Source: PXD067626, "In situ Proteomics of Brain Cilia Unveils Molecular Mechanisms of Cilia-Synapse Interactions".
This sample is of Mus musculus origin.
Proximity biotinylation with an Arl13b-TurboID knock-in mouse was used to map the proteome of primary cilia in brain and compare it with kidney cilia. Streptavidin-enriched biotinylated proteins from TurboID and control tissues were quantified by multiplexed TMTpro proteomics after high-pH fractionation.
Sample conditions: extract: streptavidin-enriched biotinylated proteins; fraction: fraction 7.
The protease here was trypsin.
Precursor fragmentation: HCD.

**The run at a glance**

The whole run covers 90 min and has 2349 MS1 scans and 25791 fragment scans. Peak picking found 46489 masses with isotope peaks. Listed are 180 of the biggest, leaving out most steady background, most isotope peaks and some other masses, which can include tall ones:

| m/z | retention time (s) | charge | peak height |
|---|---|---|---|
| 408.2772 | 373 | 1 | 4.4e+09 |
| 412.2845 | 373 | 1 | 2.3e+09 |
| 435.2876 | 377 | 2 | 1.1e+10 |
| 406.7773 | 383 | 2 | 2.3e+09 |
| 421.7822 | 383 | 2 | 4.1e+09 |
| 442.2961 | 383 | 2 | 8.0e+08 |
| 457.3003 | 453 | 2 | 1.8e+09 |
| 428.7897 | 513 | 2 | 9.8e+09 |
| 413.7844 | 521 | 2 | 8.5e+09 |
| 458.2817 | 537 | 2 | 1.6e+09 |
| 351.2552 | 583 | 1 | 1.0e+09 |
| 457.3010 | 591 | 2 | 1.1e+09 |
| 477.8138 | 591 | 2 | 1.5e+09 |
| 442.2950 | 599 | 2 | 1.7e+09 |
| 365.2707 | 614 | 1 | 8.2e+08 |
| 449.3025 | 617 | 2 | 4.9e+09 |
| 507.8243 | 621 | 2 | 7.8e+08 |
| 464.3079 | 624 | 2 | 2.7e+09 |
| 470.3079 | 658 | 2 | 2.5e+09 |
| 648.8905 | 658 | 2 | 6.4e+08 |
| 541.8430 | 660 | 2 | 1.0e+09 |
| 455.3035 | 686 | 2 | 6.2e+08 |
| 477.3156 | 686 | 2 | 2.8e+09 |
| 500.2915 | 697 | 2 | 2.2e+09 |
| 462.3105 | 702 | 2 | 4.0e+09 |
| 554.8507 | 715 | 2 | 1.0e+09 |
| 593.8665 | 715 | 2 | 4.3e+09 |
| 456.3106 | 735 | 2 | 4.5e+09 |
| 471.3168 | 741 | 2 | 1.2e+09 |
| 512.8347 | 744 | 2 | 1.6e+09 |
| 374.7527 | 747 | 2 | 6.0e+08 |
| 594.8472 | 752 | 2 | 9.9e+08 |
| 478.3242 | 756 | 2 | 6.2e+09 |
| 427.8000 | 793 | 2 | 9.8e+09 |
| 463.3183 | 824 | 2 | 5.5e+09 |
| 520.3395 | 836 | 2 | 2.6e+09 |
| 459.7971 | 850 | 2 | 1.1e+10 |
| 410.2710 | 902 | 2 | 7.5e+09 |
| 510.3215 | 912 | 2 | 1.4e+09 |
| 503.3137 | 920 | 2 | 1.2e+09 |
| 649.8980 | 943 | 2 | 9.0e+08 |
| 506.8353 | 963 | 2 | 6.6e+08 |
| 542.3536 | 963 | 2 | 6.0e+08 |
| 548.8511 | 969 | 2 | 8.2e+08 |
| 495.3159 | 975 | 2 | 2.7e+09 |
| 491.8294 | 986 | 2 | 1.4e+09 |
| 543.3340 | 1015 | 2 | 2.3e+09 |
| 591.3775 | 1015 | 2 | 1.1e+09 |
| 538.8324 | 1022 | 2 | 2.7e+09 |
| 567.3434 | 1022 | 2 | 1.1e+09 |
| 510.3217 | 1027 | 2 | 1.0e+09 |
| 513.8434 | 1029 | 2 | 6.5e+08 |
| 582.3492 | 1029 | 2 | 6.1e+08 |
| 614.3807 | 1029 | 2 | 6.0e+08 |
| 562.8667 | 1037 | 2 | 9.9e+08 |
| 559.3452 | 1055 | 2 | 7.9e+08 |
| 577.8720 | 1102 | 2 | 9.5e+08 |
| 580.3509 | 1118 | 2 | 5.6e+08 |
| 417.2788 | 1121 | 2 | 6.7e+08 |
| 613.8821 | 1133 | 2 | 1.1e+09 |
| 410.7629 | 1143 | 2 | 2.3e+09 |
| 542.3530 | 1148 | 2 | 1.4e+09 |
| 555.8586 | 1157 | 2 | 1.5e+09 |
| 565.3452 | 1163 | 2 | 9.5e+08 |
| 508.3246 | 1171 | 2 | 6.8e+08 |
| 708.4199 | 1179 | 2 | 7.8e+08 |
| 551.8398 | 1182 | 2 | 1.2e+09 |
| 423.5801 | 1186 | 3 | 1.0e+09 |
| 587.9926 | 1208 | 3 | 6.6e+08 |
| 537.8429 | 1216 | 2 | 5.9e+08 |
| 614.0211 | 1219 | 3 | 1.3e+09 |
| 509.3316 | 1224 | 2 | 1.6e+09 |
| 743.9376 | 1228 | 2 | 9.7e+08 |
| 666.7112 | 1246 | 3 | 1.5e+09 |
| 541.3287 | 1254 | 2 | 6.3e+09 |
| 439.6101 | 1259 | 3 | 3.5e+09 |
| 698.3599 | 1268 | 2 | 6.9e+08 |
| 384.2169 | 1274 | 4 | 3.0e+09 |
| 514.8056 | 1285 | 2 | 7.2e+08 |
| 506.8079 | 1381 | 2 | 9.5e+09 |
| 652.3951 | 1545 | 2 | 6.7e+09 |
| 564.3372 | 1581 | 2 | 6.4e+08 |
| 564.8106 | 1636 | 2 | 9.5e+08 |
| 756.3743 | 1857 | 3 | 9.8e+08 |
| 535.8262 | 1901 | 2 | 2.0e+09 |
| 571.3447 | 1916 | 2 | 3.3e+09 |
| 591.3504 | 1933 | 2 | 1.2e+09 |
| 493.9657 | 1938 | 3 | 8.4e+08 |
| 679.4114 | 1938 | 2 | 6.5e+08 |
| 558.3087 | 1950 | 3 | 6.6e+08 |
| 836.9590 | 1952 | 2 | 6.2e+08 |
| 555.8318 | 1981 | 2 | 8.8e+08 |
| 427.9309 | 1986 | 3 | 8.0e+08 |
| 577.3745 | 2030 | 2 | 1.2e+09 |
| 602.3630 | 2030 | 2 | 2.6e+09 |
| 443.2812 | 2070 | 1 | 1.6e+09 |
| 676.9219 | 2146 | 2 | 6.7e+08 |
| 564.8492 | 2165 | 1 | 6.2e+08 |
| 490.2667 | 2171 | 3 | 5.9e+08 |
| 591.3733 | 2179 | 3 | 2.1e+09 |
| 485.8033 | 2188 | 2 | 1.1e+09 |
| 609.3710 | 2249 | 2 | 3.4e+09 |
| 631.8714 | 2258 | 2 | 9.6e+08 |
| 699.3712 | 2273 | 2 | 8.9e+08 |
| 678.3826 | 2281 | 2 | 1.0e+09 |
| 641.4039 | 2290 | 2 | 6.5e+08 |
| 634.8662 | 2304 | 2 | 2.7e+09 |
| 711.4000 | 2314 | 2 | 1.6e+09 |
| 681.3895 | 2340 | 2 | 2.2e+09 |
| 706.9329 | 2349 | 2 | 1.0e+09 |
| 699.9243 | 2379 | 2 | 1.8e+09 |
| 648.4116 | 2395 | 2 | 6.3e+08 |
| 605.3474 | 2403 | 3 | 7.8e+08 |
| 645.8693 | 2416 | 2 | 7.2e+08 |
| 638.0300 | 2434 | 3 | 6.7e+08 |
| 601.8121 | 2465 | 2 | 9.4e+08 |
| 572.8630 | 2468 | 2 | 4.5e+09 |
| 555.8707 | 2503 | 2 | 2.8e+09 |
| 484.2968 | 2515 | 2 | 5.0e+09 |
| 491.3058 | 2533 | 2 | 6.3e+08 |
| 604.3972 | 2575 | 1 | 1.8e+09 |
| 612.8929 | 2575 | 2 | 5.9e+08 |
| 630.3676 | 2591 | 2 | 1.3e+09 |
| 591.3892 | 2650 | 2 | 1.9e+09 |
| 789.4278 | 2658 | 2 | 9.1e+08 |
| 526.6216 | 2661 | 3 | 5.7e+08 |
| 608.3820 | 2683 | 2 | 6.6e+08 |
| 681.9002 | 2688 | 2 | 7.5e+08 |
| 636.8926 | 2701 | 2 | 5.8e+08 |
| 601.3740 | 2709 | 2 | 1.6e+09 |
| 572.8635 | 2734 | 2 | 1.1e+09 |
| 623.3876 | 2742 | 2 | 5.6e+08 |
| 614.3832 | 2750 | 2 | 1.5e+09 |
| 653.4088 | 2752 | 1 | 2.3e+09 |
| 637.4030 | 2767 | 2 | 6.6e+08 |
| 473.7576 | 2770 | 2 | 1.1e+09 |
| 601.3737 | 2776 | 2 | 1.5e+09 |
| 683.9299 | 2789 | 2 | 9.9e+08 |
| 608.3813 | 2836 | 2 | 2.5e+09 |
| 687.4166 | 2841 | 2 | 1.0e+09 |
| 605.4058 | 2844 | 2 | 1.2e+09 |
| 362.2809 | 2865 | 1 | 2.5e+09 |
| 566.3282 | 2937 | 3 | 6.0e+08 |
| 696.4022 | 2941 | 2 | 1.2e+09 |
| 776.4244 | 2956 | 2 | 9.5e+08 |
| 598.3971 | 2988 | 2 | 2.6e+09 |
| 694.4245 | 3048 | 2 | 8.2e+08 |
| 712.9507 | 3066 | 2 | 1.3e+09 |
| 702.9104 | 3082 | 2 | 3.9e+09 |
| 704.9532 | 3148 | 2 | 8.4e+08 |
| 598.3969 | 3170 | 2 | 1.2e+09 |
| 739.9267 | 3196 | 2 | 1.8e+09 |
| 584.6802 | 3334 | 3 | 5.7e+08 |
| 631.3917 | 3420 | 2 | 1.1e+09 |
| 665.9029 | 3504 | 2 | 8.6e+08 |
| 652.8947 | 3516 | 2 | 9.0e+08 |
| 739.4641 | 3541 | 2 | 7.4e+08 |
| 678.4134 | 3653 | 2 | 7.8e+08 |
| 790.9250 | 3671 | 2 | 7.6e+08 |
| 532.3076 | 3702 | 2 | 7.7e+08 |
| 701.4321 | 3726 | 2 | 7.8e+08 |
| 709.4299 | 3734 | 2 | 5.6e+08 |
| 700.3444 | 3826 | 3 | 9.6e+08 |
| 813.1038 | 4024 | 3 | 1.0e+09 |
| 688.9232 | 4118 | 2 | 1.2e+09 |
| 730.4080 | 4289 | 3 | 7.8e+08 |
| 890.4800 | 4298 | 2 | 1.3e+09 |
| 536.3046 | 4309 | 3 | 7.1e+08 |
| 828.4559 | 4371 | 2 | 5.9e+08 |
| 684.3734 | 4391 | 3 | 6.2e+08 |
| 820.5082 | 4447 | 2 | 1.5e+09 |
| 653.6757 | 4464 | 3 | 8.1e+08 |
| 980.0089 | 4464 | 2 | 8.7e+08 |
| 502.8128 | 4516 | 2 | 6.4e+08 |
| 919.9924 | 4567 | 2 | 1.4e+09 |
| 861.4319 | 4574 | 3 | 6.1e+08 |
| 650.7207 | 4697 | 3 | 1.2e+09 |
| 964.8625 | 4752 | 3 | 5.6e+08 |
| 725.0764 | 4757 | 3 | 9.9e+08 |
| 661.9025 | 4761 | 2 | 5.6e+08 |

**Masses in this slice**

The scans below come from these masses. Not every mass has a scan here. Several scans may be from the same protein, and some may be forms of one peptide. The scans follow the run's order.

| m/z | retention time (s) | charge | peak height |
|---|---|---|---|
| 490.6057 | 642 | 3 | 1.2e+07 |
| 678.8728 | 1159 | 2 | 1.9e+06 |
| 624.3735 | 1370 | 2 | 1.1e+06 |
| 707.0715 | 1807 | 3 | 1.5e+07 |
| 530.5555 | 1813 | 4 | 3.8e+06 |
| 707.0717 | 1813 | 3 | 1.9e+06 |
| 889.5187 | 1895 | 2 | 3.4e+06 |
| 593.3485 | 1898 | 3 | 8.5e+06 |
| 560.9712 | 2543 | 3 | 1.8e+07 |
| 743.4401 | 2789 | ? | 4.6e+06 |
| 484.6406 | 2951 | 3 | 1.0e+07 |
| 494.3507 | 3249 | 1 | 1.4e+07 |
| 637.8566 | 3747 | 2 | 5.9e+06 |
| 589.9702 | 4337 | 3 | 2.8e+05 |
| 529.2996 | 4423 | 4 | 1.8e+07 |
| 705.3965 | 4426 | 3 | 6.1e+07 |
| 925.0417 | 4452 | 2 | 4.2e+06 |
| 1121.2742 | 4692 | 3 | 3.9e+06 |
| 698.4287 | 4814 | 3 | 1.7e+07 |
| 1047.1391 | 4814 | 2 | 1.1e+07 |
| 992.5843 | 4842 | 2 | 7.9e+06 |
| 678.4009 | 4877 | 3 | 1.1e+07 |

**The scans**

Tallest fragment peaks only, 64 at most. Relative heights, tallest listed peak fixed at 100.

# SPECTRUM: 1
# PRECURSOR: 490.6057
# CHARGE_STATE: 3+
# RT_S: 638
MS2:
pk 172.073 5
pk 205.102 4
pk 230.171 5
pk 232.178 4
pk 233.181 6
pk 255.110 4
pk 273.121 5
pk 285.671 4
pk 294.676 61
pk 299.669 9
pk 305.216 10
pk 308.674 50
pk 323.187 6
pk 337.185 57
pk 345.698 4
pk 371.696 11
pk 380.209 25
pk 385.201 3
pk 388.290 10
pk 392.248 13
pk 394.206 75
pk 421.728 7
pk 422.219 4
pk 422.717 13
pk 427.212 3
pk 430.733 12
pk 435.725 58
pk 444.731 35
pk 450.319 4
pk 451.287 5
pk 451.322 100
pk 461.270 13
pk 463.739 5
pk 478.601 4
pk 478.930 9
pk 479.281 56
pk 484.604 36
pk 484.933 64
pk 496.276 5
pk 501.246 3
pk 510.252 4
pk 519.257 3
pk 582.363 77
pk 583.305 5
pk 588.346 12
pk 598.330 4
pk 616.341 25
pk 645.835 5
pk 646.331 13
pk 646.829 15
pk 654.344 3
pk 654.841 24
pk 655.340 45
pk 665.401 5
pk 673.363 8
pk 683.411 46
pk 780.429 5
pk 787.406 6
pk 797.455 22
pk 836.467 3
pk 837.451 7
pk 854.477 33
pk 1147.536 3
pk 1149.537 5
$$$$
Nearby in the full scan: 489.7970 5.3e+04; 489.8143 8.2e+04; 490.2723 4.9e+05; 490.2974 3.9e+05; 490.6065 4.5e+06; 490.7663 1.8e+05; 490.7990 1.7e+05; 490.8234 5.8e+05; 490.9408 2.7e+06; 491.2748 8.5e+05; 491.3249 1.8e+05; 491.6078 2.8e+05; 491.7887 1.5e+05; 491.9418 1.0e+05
Shortlist: {"(tmtpro)-SSHGNTMK(tmtpro)": "99%"}
Peaks accounted for:
172.07 int. GN
255.11 int. GNT-H2O
273.12 int. GNT
299.67 b3-H2O++
305.22 intact tag
308.67 b3++
337.19 b4++
385.20 b5-H2O++
392.25 b1
394.21 b5++
435.73 b6-H2O++
444.73 b6++
451.29 a2
451.32 y1
461.27 b2-H2O
479.28 b2
484.60 precursor-H2O+++
484.93 precursor-NH3+++
496.28 y6++
501.25 b7-H2O++
510.25 b7++
582.36 y2
588.35 a3
598.33 b3-H2O
616.34 b3
665.40 y3-H2O
673.36 b4
683.41 y3
780.43 y4-NH3
787.41 b5
797.46 y4
836.47 y5-H2O
837.45 y5-NH3
854.48 y5

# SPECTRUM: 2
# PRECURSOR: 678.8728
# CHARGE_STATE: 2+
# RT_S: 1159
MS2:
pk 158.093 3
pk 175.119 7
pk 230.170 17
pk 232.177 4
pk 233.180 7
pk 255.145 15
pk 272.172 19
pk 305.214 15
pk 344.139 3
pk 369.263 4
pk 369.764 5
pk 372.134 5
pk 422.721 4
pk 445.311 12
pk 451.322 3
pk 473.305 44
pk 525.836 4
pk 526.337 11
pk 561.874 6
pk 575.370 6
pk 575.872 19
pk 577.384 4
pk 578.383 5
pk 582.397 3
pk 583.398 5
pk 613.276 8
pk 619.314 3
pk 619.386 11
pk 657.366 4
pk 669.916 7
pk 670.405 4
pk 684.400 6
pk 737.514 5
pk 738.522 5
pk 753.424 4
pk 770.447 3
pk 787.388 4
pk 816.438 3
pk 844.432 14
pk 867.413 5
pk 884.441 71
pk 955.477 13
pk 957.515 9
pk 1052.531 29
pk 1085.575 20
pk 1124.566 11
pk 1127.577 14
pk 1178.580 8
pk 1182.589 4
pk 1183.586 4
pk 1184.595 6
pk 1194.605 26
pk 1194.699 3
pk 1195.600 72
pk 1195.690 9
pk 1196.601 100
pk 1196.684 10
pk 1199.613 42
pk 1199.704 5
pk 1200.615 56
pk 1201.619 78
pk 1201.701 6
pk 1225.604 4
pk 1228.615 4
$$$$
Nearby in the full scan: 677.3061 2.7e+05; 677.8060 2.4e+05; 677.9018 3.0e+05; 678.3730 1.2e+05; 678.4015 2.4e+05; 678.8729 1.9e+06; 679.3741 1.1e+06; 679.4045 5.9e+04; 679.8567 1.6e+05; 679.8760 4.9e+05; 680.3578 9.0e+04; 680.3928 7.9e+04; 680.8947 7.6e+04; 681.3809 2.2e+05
Shortlist: {"(tmtpro)-PAPGGC(cam)IQPR": "99%"}
Peaks accounted for:
158.09 y1-NH3
175.12 y1
255.15 y2-NH3
272.17 y2
305.21 intact tag
372.13 int. PGGC(cam)
445.31 a2
473.31 b2
613.28 int. PGGC(cam)IQ
684.40 b5
787.39 y7
816.44 a6
844.43 b6
867.41 y8-NH3
884.44 y8
955.48 y9
957.52 b7
1085.58 b8

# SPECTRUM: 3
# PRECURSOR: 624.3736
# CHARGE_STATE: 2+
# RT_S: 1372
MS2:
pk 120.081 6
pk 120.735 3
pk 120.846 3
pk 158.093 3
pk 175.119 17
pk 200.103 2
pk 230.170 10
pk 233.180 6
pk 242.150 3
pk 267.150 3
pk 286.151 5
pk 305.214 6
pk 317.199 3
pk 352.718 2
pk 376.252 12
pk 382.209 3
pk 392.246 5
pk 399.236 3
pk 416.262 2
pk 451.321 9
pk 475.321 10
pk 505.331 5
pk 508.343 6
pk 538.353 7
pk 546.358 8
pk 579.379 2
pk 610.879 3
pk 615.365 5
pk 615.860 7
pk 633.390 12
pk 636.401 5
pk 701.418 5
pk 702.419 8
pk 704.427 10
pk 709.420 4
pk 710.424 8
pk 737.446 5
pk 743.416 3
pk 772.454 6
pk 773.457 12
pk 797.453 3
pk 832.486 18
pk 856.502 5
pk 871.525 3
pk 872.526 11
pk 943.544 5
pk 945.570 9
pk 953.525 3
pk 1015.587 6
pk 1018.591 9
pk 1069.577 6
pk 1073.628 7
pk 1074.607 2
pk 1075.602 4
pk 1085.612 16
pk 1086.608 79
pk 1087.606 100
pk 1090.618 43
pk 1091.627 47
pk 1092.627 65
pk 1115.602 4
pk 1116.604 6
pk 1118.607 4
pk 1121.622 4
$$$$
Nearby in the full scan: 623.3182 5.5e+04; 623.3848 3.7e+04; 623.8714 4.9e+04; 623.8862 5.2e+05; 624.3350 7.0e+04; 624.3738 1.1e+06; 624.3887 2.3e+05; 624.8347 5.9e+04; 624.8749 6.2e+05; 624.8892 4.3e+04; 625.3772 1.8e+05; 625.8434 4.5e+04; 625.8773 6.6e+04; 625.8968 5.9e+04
Shortlist: {"(tmtpro)-SLQAQLQR": "99%"}
Peaks accounted for:
158.09 y1-NH3
175.12 y1
286.15 y2-NH3
305.21 intact tag
392.25 b1
399.24 y3-NH3
416.26 y3
505.33 b2
615.86 precursor-NH3++
633.39 b3
704.43 b4
743.42 y6
832.49 b5
856.50 y7
945.57 b6
1073.63 b7

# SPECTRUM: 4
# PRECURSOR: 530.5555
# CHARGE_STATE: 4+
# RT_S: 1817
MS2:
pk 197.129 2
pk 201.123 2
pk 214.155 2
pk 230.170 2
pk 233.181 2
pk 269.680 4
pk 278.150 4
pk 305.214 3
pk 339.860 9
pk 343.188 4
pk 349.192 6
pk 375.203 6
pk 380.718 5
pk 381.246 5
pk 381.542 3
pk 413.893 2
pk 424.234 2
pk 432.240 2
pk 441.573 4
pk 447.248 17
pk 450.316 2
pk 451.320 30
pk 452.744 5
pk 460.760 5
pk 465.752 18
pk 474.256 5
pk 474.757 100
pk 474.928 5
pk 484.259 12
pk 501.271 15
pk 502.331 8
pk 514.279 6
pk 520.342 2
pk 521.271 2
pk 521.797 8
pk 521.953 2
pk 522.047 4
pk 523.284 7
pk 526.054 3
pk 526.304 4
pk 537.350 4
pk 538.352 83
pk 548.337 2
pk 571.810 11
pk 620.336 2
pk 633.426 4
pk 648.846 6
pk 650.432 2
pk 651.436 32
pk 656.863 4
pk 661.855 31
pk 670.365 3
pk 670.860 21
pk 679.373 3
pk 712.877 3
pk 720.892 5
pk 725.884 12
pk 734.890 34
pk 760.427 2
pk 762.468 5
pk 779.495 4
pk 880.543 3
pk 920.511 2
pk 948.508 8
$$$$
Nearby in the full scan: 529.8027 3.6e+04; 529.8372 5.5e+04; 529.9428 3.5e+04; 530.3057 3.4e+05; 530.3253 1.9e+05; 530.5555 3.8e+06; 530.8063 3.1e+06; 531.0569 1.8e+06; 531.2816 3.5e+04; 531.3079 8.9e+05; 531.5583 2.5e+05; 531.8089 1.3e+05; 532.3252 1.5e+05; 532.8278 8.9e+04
Shortlist: {"(tmtpro)-RPSN(deam)STPPPTQLSK(tmtpro)": "95%"}
Peaks accounted for:
201.12 int. LS
269.68 y2++
305.21 intact tag
380.72 b4++
381.25 y4-H2O++
424.23 b5++
451.32 y1
465.75 b6-H2O++
474.76 b6++
514.28 b7-H2O++
520.34 y2-H2O
521.27 int. PPPTQ
523.28 b7++
526.05 precursor-H2O++++
526.30 precursor-NH3++++
538.35 y2
571.81 b8++
620.34 b9++
633.43 y3-H2O
651.44 y3
661.86 b10-H2O++
670.86 b10++
725.88 b11-H2O++
734.89 b11++
760.43 b4
762.47 y4-NH3
779.50 y4
880.54 y5
920.51 a6
948.51 b6

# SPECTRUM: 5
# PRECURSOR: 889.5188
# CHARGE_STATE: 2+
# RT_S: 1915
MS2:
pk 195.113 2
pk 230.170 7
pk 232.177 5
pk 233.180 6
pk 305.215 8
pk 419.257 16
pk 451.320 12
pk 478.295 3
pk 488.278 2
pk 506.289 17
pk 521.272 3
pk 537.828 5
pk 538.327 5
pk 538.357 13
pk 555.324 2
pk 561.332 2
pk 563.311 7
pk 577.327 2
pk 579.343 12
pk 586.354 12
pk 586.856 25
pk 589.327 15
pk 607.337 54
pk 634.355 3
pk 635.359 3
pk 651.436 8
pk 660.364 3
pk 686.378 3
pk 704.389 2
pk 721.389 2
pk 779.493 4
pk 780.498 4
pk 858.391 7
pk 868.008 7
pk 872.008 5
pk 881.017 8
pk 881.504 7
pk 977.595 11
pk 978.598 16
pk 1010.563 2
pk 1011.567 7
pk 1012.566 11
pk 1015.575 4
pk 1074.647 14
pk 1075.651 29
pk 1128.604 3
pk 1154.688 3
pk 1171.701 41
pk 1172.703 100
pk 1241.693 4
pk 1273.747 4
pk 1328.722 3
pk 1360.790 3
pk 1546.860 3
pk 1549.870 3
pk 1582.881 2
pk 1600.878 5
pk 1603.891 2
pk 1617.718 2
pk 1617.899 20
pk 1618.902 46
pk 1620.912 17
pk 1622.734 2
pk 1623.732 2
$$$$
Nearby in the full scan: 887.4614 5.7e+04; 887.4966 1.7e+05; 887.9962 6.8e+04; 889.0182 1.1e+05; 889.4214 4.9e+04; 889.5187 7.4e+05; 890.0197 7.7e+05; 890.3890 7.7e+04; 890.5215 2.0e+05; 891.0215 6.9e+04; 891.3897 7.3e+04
Compared with scan 4, the neutral mass is about 341.17 Da lighter. The peaks in common include scan 4's y1, y2, y3 and y4. Shifted by that mass: that scan's b4 to 419.26 (b1 here), b6 to 607.34 (b3 here).
Shortlist: {"(tmtpro)-NSTPPPTQLSK(tmtpro)": "99%"}
Peaks accounted for:
305.22 intact tag
419.26 b1
451.32 y1
478.30 a2
488.28 b2-H2O
506.29 b2
521.27 int. PPPTQ
537.83 y7++
538.33 y7++ iso1
538.36 y2
579.34 a3
586.35 y8++
589.33 b3-H2O
607.34 b3
634.36 int. PPPTQL
651.44 y3
686.38 b4-H2O
704.39 b4
779.49 y4
780.50 y4 iso1
977.60 y6
1074.65 y7
1171.70 y8

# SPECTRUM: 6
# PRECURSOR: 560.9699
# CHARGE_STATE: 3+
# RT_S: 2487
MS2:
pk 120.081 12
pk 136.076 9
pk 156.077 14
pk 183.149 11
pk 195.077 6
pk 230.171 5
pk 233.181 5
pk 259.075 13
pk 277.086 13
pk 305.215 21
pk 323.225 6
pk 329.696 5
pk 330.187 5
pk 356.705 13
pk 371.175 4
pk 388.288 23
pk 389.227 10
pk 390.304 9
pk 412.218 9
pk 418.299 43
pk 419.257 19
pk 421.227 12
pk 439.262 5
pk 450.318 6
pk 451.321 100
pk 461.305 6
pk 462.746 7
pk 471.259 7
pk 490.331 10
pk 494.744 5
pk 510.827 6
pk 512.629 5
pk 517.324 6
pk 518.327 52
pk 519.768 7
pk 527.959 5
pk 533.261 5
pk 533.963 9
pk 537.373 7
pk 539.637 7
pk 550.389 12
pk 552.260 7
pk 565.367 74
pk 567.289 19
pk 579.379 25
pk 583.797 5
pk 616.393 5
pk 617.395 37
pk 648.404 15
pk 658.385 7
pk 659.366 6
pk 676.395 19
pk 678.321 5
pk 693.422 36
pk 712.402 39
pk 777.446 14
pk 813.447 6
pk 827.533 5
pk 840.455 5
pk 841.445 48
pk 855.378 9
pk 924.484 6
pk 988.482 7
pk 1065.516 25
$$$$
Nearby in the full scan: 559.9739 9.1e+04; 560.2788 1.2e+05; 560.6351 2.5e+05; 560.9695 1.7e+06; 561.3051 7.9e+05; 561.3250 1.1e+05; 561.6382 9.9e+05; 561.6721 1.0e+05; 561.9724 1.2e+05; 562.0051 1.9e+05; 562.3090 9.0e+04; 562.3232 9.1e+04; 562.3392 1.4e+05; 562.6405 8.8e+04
Shortlist: {"(tmtpro)-LFM(ox)EM(ox)NQK(tmtpro)": "99%"}
Peaks accounted for:
120.08 imm F
259.08 int. M(ox)E-H2O
277.09 int. M(ox)E
305.22 intact tag
390.30 a1
412.22 y4-NH3++
418.30 b1
451.32 y1
537.37 a2
539.64 precursor-CH4SO+++
565.37 b2
579.38 y2
648.40 b3-CH4SO
676.40 y3-NH3
693.42 y3
712.40 b3
777.45 b4-CH4SO
813.45 a4
840.46 y4
841.45 b4
924.48 b5-CH4SO
988.48 b5

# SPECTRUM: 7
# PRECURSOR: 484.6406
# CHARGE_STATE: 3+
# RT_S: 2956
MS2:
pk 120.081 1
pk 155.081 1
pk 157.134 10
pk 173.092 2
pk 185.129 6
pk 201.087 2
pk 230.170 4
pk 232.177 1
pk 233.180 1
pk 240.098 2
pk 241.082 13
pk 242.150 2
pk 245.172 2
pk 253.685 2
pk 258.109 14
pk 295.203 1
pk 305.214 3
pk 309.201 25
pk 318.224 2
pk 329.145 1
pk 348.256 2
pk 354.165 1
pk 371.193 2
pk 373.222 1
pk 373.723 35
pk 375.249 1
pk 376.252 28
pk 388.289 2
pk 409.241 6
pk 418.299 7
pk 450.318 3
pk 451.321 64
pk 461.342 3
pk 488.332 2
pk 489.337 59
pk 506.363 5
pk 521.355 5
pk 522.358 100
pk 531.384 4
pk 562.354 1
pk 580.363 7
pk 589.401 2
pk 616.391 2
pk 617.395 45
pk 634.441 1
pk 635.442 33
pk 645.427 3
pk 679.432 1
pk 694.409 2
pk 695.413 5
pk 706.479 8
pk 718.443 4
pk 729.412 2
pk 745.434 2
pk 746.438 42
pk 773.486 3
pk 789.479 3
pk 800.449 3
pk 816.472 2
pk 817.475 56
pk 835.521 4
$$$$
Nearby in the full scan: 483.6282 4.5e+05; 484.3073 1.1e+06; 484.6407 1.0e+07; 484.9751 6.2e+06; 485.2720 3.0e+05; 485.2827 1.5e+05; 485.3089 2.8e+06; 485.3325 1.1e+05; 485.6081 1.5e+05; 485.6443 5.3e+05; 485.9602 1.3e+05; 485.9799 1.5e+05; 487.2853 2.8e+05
Shortlist: {"(tmtpro)-AIQEALAK(tmtpro)": "99%"}
Peaks accounted for:
157.13 int. AL-CO
173.09 int. EA-CO
185.13 int. AL
201.09 int. EA
240.10 int. QE-H2O
242.15 int. IQ
258.11 int. QE
305.21 intact tag
318.22 y3++
329.15 int. QEA
348.26 a1
371.19 int. IQE
376.25 b1
451.32 y1
461.34 a2
489.34 b2
522.36 y2
589.40 a3
617.40 b3
635.44 y3
706.48 y4
718.44 a4
729.41 b4-NH3
746.44 b4
789.48 a5
800.45 b5-NH3
817.48 b5
835.52 y5

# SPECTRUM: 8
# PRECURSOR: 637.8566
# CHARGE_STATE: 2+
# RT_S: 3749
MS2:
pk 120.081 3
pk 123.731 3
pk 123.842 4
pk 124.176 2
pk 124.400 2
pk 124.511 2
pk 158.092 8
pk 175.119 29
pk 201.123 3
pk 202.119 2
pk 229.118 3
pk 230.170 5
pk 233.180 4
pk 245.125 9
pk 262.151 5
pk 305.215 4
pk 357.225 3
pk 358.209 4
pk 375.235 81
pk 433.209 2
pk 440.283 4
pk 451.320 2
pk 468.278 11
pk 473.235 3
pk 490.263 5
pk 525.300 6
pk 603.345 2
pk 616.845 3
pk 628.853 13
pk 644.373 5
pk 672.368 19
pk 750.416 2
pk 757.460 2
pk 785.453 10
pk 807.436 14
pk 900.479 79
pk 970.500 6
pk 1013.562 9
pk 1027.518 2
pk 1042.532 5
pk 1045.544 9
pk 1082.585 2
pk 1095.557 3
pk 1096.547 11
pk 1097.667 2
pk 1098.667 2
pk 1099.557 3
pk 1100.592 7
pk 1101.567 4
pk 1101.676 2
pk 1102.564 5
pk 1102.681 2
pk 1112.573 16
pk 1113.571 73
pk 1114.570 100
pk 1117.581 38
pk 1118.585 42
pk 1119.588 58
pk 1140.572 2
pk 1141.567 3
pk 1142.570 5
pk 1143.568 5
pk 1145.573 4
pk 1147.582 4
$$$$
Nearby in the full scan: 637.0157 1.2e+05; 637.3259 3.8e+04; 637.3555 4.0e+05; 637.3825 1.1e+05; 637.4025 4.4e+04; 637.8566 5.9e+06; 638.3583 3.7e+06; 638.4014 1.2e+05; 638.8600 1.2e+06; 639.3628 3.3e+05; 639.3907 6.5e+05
Shortlist: {"(tmtpro)-YGFIDLSR": "99%"}
Peaks accounted for:
120.08 imm F
158.09 y1-NH3
175.12 y1
201.12 int. LS
229.12 int. ID
245.13 y2-NH3
262.15 y2
305.22 intact tag
357.23 y3-H2O
358.21 y3-NH3
375.24 y3
433.21 int. GFID
440.28 a1
468.28 b1
473.24 y4-NH3
490.26 y4
525.30 b2
603.35 y5
628.85 precursor-H2O++
644.37 a3
672.37 b3
750.42 y6
757.46 a4
785.45 b4
807.44 y7
900.48 b5
1013.56 b6
1082.59 b7-H2O
1100.59 b7

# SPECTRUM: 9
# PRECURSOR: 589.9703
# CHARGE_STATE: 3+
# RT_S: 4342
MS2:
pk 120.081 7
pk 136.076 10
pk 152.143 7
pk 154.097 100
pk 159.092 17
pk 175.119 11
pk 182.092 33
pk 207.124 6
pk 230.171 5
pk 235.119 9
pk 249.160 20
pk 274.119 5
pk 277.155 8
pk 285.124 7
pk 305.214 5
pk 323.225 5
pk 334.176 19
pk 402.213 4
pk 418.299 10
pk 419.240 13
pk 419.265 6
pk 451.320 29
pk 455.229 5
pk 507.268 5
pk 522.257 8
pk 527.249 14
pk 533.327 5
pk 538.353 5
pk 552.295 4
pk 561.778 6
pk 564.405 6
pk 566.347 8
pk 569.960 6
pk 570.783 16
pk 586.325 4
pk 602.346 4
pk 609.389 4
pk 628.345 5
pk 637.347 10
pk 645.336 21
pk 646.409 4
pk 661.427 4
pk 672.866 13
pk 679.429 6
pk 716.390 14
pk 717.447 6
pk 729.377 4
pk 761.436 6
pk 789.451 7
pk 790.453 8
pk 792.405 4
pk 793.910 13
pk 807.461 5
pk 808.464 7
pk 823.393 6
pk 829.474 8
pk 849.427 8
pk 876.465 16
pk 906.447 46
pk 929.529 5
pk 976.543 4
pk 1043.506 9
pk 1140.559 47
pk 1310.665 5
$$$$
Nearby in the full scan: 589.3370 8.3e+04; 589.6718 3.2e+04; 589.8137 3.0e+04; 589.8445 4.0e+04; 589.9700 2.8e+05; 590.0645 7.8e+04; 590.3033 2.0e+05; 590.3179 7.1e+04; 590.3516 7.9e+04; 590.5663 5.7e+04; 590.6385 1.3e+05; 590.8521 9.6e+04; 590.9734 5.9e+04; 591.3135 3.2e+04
Shortlist: unidentified

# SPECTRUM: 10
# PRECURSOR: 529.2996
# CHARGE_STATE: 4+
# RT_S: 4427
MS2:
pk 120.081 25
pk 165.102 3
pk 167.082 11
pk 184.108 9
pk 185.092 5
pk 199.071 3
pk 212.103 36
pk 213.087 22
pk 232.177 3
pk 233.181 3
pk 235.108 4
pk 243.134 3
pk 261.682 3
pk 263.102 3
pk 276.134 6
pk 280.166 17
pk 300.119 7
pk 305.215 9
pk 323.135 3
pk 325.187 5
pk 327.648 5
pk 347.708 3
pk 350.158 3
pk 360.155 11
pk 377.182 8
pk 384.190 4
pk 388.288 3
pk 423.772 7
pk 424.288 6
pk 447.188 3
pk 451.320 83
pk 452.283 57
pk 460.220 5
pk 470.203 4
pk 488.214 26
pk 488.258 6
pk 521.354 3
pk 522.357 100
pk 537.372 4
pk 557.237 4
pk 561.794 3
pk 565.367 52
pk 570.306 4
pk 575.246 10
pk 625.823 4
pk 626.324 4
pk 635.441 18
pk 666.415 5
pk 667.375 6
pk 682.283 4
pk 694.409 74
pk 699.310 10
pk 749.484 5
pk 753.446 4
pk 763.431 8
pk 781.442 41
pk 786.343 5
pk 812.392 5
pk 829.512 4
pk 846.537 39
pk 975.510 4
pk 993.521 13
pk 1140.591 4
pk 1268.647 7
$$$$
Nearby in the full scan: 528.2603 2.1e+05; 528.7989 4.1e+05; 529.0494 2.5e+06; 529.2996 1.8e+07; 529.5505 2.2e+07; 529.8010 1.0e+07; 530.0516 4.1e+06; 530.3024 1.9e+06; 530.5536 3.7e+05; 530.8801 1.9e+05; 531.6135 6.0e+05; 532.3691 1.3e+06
Shortlist: {"(tmtpro)-FLESPDFQPNIAK(tmtpro)": "99%"}
Peaks accounted for:
120.08 imm F
167.08 int. SP-H2O
184.11 int. PN-CO
185.09 int. SP
212.10 int. PN
213.09 int. PD
235.11 int. DF-CO
243.13 int. LE
261.68 y2++
263.10 int. DF
276.13 int. FQ
300.12 int. SPD
305.22 intact tag
325.19 int. PNI
360.16 int. PDF
423.77 y5++
424.29 a1
447.19 int. SPDF
451.32 y1
452.28 b1
488.21 int. PDFQ
522.36 y2
537.37 a2
565.37 b2
635.44 y3
666.42 a3
667.38 y9++
694.41 b3
699.31 int. PDFQPN
749.48 y4
753.45 a4
763.43 b4-H2O
781.44 b4
829.51 y5-NH3
846.54 y5
975.51 b6-H2O
993.52 b6
1140.59 b7
1268.65 b8

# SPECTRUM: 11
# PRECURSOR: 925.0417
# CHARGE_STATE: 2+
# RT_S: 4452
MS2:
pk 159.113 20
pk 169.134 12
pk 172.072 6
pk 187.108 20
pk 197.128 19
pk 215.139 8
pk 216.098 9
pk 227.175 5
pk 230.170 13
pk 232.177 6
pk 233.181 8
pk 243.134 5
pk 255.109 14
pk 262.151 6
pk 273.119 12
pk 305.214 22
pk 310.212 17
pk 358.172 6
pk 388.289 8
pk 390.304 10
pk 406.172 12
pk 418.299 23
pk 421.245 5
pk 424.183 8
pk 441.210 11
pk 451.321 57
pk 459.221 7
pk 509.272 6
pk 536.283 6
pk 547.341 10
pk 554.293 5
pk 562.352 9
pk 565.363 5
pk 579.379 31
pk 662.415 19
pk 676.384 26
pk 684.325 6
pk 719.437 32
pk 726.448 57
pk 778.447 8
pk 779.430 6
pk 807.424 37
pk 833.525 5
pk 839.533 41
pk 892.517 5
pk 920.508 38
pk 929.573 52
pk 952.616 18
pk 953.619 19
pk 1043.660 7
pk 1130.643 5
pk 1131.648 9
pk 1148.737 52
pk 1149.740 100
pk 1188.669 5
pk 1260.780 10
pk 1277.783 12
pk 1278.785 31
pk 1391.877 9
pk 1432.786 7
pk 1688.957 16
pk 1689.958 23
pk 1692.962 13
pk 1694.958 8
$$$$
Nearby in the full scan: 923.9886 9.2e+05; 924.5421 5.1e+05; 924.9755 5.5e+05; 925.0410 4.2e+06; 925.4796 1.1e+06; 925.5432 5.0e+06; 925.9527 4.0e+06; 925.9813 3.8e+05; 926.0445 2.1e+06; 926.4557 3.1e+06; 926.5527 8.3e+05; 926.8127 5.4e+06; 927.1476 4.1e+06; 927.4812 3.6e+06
Shortlist: {"(tmtpro)-IEEMLPLGPNK(tmtpro)": "99%"}
Peaks accounted for:
305.21 intact tag
390.30 a1
418.30 b1
451.32 y1
547.34 b2
565.36 y2
662.42 y3
676.38 b3
719.44 y4
779.43 a4
807.42 b4
892.52 a5
920.51 b5
929.57 y6
1130.64 b7

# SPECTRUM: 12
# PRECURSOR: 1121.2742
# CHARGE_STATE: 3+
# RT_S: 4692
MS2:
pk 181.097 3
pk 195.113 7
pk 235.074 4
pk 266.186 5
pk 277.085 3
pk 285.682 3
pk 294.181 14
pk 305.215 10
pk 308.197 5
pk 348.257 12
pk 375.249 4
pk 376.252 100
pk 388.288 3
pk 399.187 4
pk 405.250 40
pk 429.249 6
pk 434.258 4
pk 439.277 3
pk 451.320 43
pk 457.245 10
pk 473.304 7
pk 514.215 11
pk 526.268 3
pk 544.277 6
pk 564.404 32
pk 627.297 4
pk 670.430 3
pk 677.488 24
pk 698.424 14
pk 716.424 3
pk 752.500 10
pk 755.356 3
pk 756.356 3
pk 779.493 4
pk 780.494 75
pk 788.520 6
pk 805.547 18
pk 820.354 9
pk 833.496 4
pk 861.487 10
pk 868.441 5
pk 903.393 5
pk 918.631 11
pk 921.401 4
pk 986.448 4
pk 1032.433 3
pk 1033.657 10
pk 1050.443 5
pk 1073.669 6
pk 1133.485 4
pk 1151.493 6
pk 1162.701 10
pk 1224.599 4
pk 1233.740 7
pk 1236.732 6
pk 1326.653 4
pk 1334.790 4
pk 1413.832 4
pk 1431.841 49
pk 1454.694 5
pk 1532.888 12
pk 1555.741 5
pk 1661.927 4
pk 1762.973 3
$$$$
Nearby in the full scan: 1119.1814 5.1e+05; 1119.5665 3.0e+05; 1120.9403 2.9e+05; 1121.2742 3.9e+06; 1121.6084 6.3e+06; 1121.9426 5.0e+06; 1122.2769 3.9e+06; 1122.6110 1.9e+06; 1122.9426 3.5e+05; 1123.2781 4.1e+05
Shortlist: {"(tmtpro)-APPPLPPVYSM(ox)ETETPTAEDIQLLK(tmtpro)": "99%"}
Peaks accounted for:
195.11 int. PP
235.07 int. SM(ox)
277.09 int. M(ox)E
294.18 int. PPV
305.22 intact tag
308.20 int. PPL
348.26 a1
376.25 b1
399.19 int. PTAE
405.25 int. PPPL
451.32 y1
457.25 int. PPVY
473.30 b2
514.22 int. PTAED
544.28 int. PPVYS
564.40 y2
627.30 int. PTAEDI
677.49 y3
716.42 y10++
752.50 a5
780.49 b5
788.52 y4-NH3
805.55 y4
918.63 y5
1033.66 y6
1073.67 b8
1162.70 y7
1233.74 y8
1236.73 b9
1334.79 y9
1413.83 y10-H2O
1431.84 y10
1532.89 y11
1661.93 y12
1762.97 y13

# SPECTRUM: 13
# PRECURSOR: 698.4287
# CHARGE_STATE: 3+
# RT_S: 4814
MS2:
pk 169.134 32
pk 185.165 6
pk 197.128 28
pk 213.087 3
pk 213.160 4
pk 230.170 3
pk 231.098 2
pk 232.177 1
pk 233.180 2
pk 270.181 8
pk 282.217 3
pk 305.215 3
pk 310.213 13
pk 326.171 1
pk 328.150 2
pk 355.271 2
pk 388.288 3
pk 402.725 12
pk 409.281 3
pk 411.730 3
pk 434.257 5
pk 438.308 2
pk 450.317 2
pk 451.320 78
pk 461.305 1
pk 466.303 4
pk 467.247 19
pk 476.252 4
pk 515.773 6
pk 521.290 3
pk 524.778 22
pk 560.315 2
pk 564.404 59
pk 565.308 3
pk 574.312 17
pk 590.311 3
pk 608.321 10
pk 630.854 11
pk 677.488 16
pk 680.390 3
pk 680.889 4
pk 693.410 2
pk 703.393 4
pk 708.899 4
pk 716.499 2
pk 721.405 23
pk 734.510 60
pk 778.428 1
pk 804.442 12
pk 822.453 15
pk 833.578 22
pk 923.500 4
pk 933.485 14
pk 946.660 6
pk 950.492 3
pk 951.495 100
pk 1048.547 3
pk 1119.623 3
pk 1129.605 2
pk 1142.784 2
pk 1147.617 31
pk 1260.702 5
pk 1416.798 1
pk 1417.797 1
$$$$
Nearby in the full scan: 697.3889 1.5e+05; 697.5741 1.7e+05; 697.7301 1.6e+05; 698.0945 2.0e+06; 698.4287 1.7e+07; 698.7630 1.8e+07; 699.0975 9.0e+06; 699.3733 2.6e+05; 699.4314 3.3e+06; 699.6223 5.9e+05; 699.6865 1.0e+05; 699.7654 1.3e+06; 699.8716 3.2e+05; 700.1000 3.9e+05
Shortlist: {"(tmtpro)-ESSLTEPVIVGLLK(tmtpro)": "99%"}
Peaks accounted for:
169.13 int. PV-CO
185.17 int. VI-CO
197.13 int. PV
213.09 int. TE-H2O
213.16 int. VI
231.10 int. TE
270.18 int. IVG
305.22 intact tag
310.21 int. PVI
326.17 int. EPV
328.15 int. TEP
409.28 int. PVIV
434.26 b1
451.32 y1
466.30 int. PVIVG
521.29 b2
564.40 y2
590.31 b3-H2O
608.32 b3
677.49 y3
693.41 a4
703.39 b4-H2O
716.50 y4-H2O
721.41 b4
734.51 y4
804.44 b5-H2O
822.45 b5
833.58 y5
923.50 a6
933.49 b6-H2O
946.66 y6
951.50 b6
1048.55 b7
1119.62 a8
1129.61 b8-H2O
1142.78 y8
1147.62 b8
1260.70 b9
1416.80 b11
1417.80 b11 iso1

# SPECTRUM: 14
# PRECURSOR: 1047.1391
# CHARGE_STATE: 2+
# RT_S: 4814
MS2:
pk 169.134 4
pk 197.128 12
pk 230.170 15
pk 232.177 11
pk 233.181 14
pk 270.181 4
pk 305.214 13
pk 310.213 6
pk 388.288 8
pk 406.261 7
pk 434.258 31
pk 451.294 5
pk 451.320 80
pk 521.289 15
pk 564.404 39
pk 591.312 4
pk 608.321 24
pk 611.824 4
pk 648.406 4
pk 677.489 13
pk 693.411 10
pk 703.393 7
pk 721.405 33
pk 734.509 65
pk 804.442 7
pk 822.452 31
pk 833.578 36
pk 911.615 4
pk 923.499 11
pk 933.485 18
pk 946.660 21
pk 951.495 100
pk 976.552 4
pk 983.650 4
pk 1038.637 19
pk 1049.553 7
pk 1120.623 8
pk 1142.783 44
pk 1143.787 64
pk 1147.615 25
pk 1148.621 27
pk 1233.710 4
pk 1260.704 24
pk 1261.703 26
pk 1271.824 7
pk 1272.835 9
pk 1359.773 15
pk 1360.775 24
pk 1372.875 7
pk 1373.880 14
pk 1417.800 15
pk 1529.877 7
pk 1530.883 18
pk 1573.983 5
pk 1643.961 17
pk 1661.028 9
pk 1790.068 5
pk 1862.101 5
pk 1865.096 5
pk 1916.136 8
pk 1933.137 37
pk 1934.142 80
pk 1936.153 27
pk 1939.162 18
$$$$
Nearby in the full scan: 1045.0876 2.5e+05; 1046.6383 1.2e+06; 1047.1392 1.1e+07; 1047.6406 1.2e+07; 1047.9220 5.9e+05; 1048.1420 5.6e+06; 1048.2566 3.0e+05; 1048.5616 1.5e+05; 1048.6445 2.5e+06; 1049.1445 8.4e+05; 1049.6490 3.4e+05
The same neutral mass as scan 13, in a different charge state and at about the same time. Recurring here: scan 13's b9, y1, y2, y3, y4, y5, y6 and y8.
Shortlist: {"(tmtpro)-ESSLTEPVIVGLLK(tmtpro)": "99%"}
Peaks accounted for:
169.13 int. PV-CO
197.13 int. PV
270.18 int. IVG
305.21 intact tag
310.21 int. PVI
406.26 a1
434.26 b1
451.32 y1
521.29 b2
564.40 y2
608.32 b3
677.49 y3
693.41 a4
703.39 b4-H2O
721.41 b4
734.51 y4
804.44 b5-H2O
822.45 b5
833.58 y5
923.50 a6
933.49 b6-H2O
946.66 y6
951.50 b6
1142.78 y8
1147.62 b8
1148.62 b8 iso1
1260.70 b9
1261.70 b9 iso1
1271.82 y9
1272.84 y9 iso1
1359.77 b10
1360.78 b10 iso1
1372.88 y10
1529.88 b12

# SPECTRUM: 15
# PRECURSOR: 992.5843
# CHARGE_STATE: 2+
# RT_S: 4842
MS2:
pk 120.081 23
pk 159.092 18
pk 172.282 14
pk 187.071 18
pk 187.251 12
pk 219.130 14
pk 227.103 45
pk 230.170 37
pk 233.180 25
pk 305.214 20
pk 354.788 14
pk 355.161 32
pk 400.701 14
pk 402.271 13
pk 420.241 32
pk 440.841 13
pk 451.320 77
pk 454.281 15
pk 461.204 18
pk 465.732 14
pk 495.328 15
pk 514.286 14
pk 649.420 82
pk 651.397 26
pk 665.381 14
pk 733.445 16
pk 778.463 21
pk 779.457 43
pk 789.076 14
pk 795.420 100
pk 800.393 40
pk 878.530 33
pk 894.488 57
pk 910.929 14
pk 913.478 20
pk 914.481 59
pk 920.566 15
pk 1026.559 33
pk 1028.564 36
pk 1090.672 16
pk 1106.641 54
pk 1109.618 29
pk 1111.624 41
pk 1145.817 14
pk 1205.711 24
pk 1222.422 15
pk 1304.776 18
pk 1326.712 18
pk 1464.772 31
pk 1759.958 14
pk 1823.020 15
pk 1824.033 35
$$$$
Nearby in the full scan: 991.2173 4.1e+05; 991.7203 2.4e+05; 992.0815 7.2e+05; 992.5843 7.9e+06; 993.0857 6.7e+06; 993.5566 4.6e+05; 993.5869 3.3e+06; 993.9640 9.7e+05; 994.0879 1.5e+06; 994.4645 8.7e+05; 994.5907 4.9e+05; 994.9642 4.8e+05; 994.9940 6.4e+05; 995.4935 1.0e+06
Shortlist: {"(tmtpro)-DLFDVVIVQAEK(tmtpro)": "99%"}
Peaks accounted for:
120.08 imm F
305.21 intact tag
420.24 b1
451.32 y1
651.40 y3
779.46 y4
795.42 b4
878.53 y5
894.49 b5
1090.67 y7
1106.64 b7
1205.71 b8
1304.78 y9

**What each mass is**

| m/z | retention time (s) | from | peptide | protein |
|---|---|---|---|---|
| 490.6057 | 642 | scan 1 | (tmtpro)-SSHGNTMK(tmtpro) | Nt5dc3 |
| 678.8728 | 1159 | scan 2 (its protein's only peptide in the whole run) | (tmtpro)-PAPGGC(cam)IQPR | Camkk2 (rests on one peptide) |
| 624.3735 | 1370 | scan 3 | (tmtpro)-SLQAQLQR | Sacm1l |
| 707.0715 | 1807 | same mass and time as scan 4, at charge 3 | (tmtpro)-RPSN(deam)STPPPTQLSK(tmtpro) | Ppp2r5d |
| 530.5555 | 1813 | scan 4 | (tmtpro)-RPSN(deam)STPPPTQLSK(tmtpro) | Ppp2r5d |
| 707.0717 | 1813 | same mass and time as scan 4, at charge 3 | (tmtpro)-RPSN(deam)STPPPTQLSK(tmtpro) | Ppp2r5d |
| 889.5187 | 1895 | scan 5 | (tmtpro)-NSTPPPTQLSK(tmtpro) | Ppp2r5d |
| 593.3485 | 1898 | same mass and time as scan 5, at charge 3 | (tmtpro)-NSTPPPTQLSK(tmtpro) | Ppp2r5d |
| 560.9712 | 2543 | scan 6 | (tmtpro)-LFM(ox)EM(ox)NQK(tmtpro) | Ppp2r5d |
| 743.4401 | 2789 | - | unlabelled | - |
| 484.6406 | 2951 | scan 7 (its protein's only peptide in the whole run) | (tmtpro)-AIQEALAK(tmtpro) | Eif5b (rests on one peptide) |
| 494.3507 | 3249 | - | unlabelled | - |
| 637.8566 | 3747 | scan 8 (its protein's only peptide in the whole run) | (tmtpro)-YGFIDLSR | Dpp9 (rests on one peptide) |
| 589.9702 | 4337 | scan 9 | unlabelled | - |
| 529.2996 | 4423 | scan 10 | (tmtpro)-FLESPDFQPNIAK(tmtpro) | Ppp2r5d |
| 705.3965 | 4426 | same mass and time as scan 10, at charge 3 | (tmtpro)-FLESPDFQPNIAK(tmtpro) | Ppp2r5d |
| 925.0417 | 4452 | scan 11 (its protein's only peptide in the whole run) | (tmtpro)-IEEMLPLGPNK(tmtpro) | Fam120b (rests on one peptide) |
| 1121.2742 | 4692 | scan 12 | (tmtpro)-APPPLPPVYSM(ox)ETETPTAEDIQLLK(tmtpro) | Ppp2r5d |
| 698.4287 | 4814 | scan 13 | (tmtpro)-ESSLTEPVIVGLLK(tmtpro) | Ppp2r5d |
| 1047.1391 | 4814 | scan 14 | (tmtpro)-ESSLTEPVIVGLLK(tmtpro) | Ppp2r5d |
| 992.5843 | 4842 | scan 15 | (tmtpro)-DLFDVVIVQAEK(tmtpro) | Nt5dc3 |
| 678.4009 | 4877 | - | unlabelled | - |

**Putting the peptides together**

- Scans 1 and 15: 2 peptides of 5'-nucleotidase domain-containing protein 3 (Nt5dc3, Q3UHB1). These scans cover residues 204-211 and 318-329 of its 546 residues.
- Scans 4, 5, 6, 10, 12, 13 and 14: 6 peptides of Serine/threonine-protein phosphatase 2A 56 kDa regulatory subunit (Ppp2r5d, Q7TNL5). These scans cover residues 51-64, 213-225, 347-360, 465-472 and 517-541 of its 595 residues.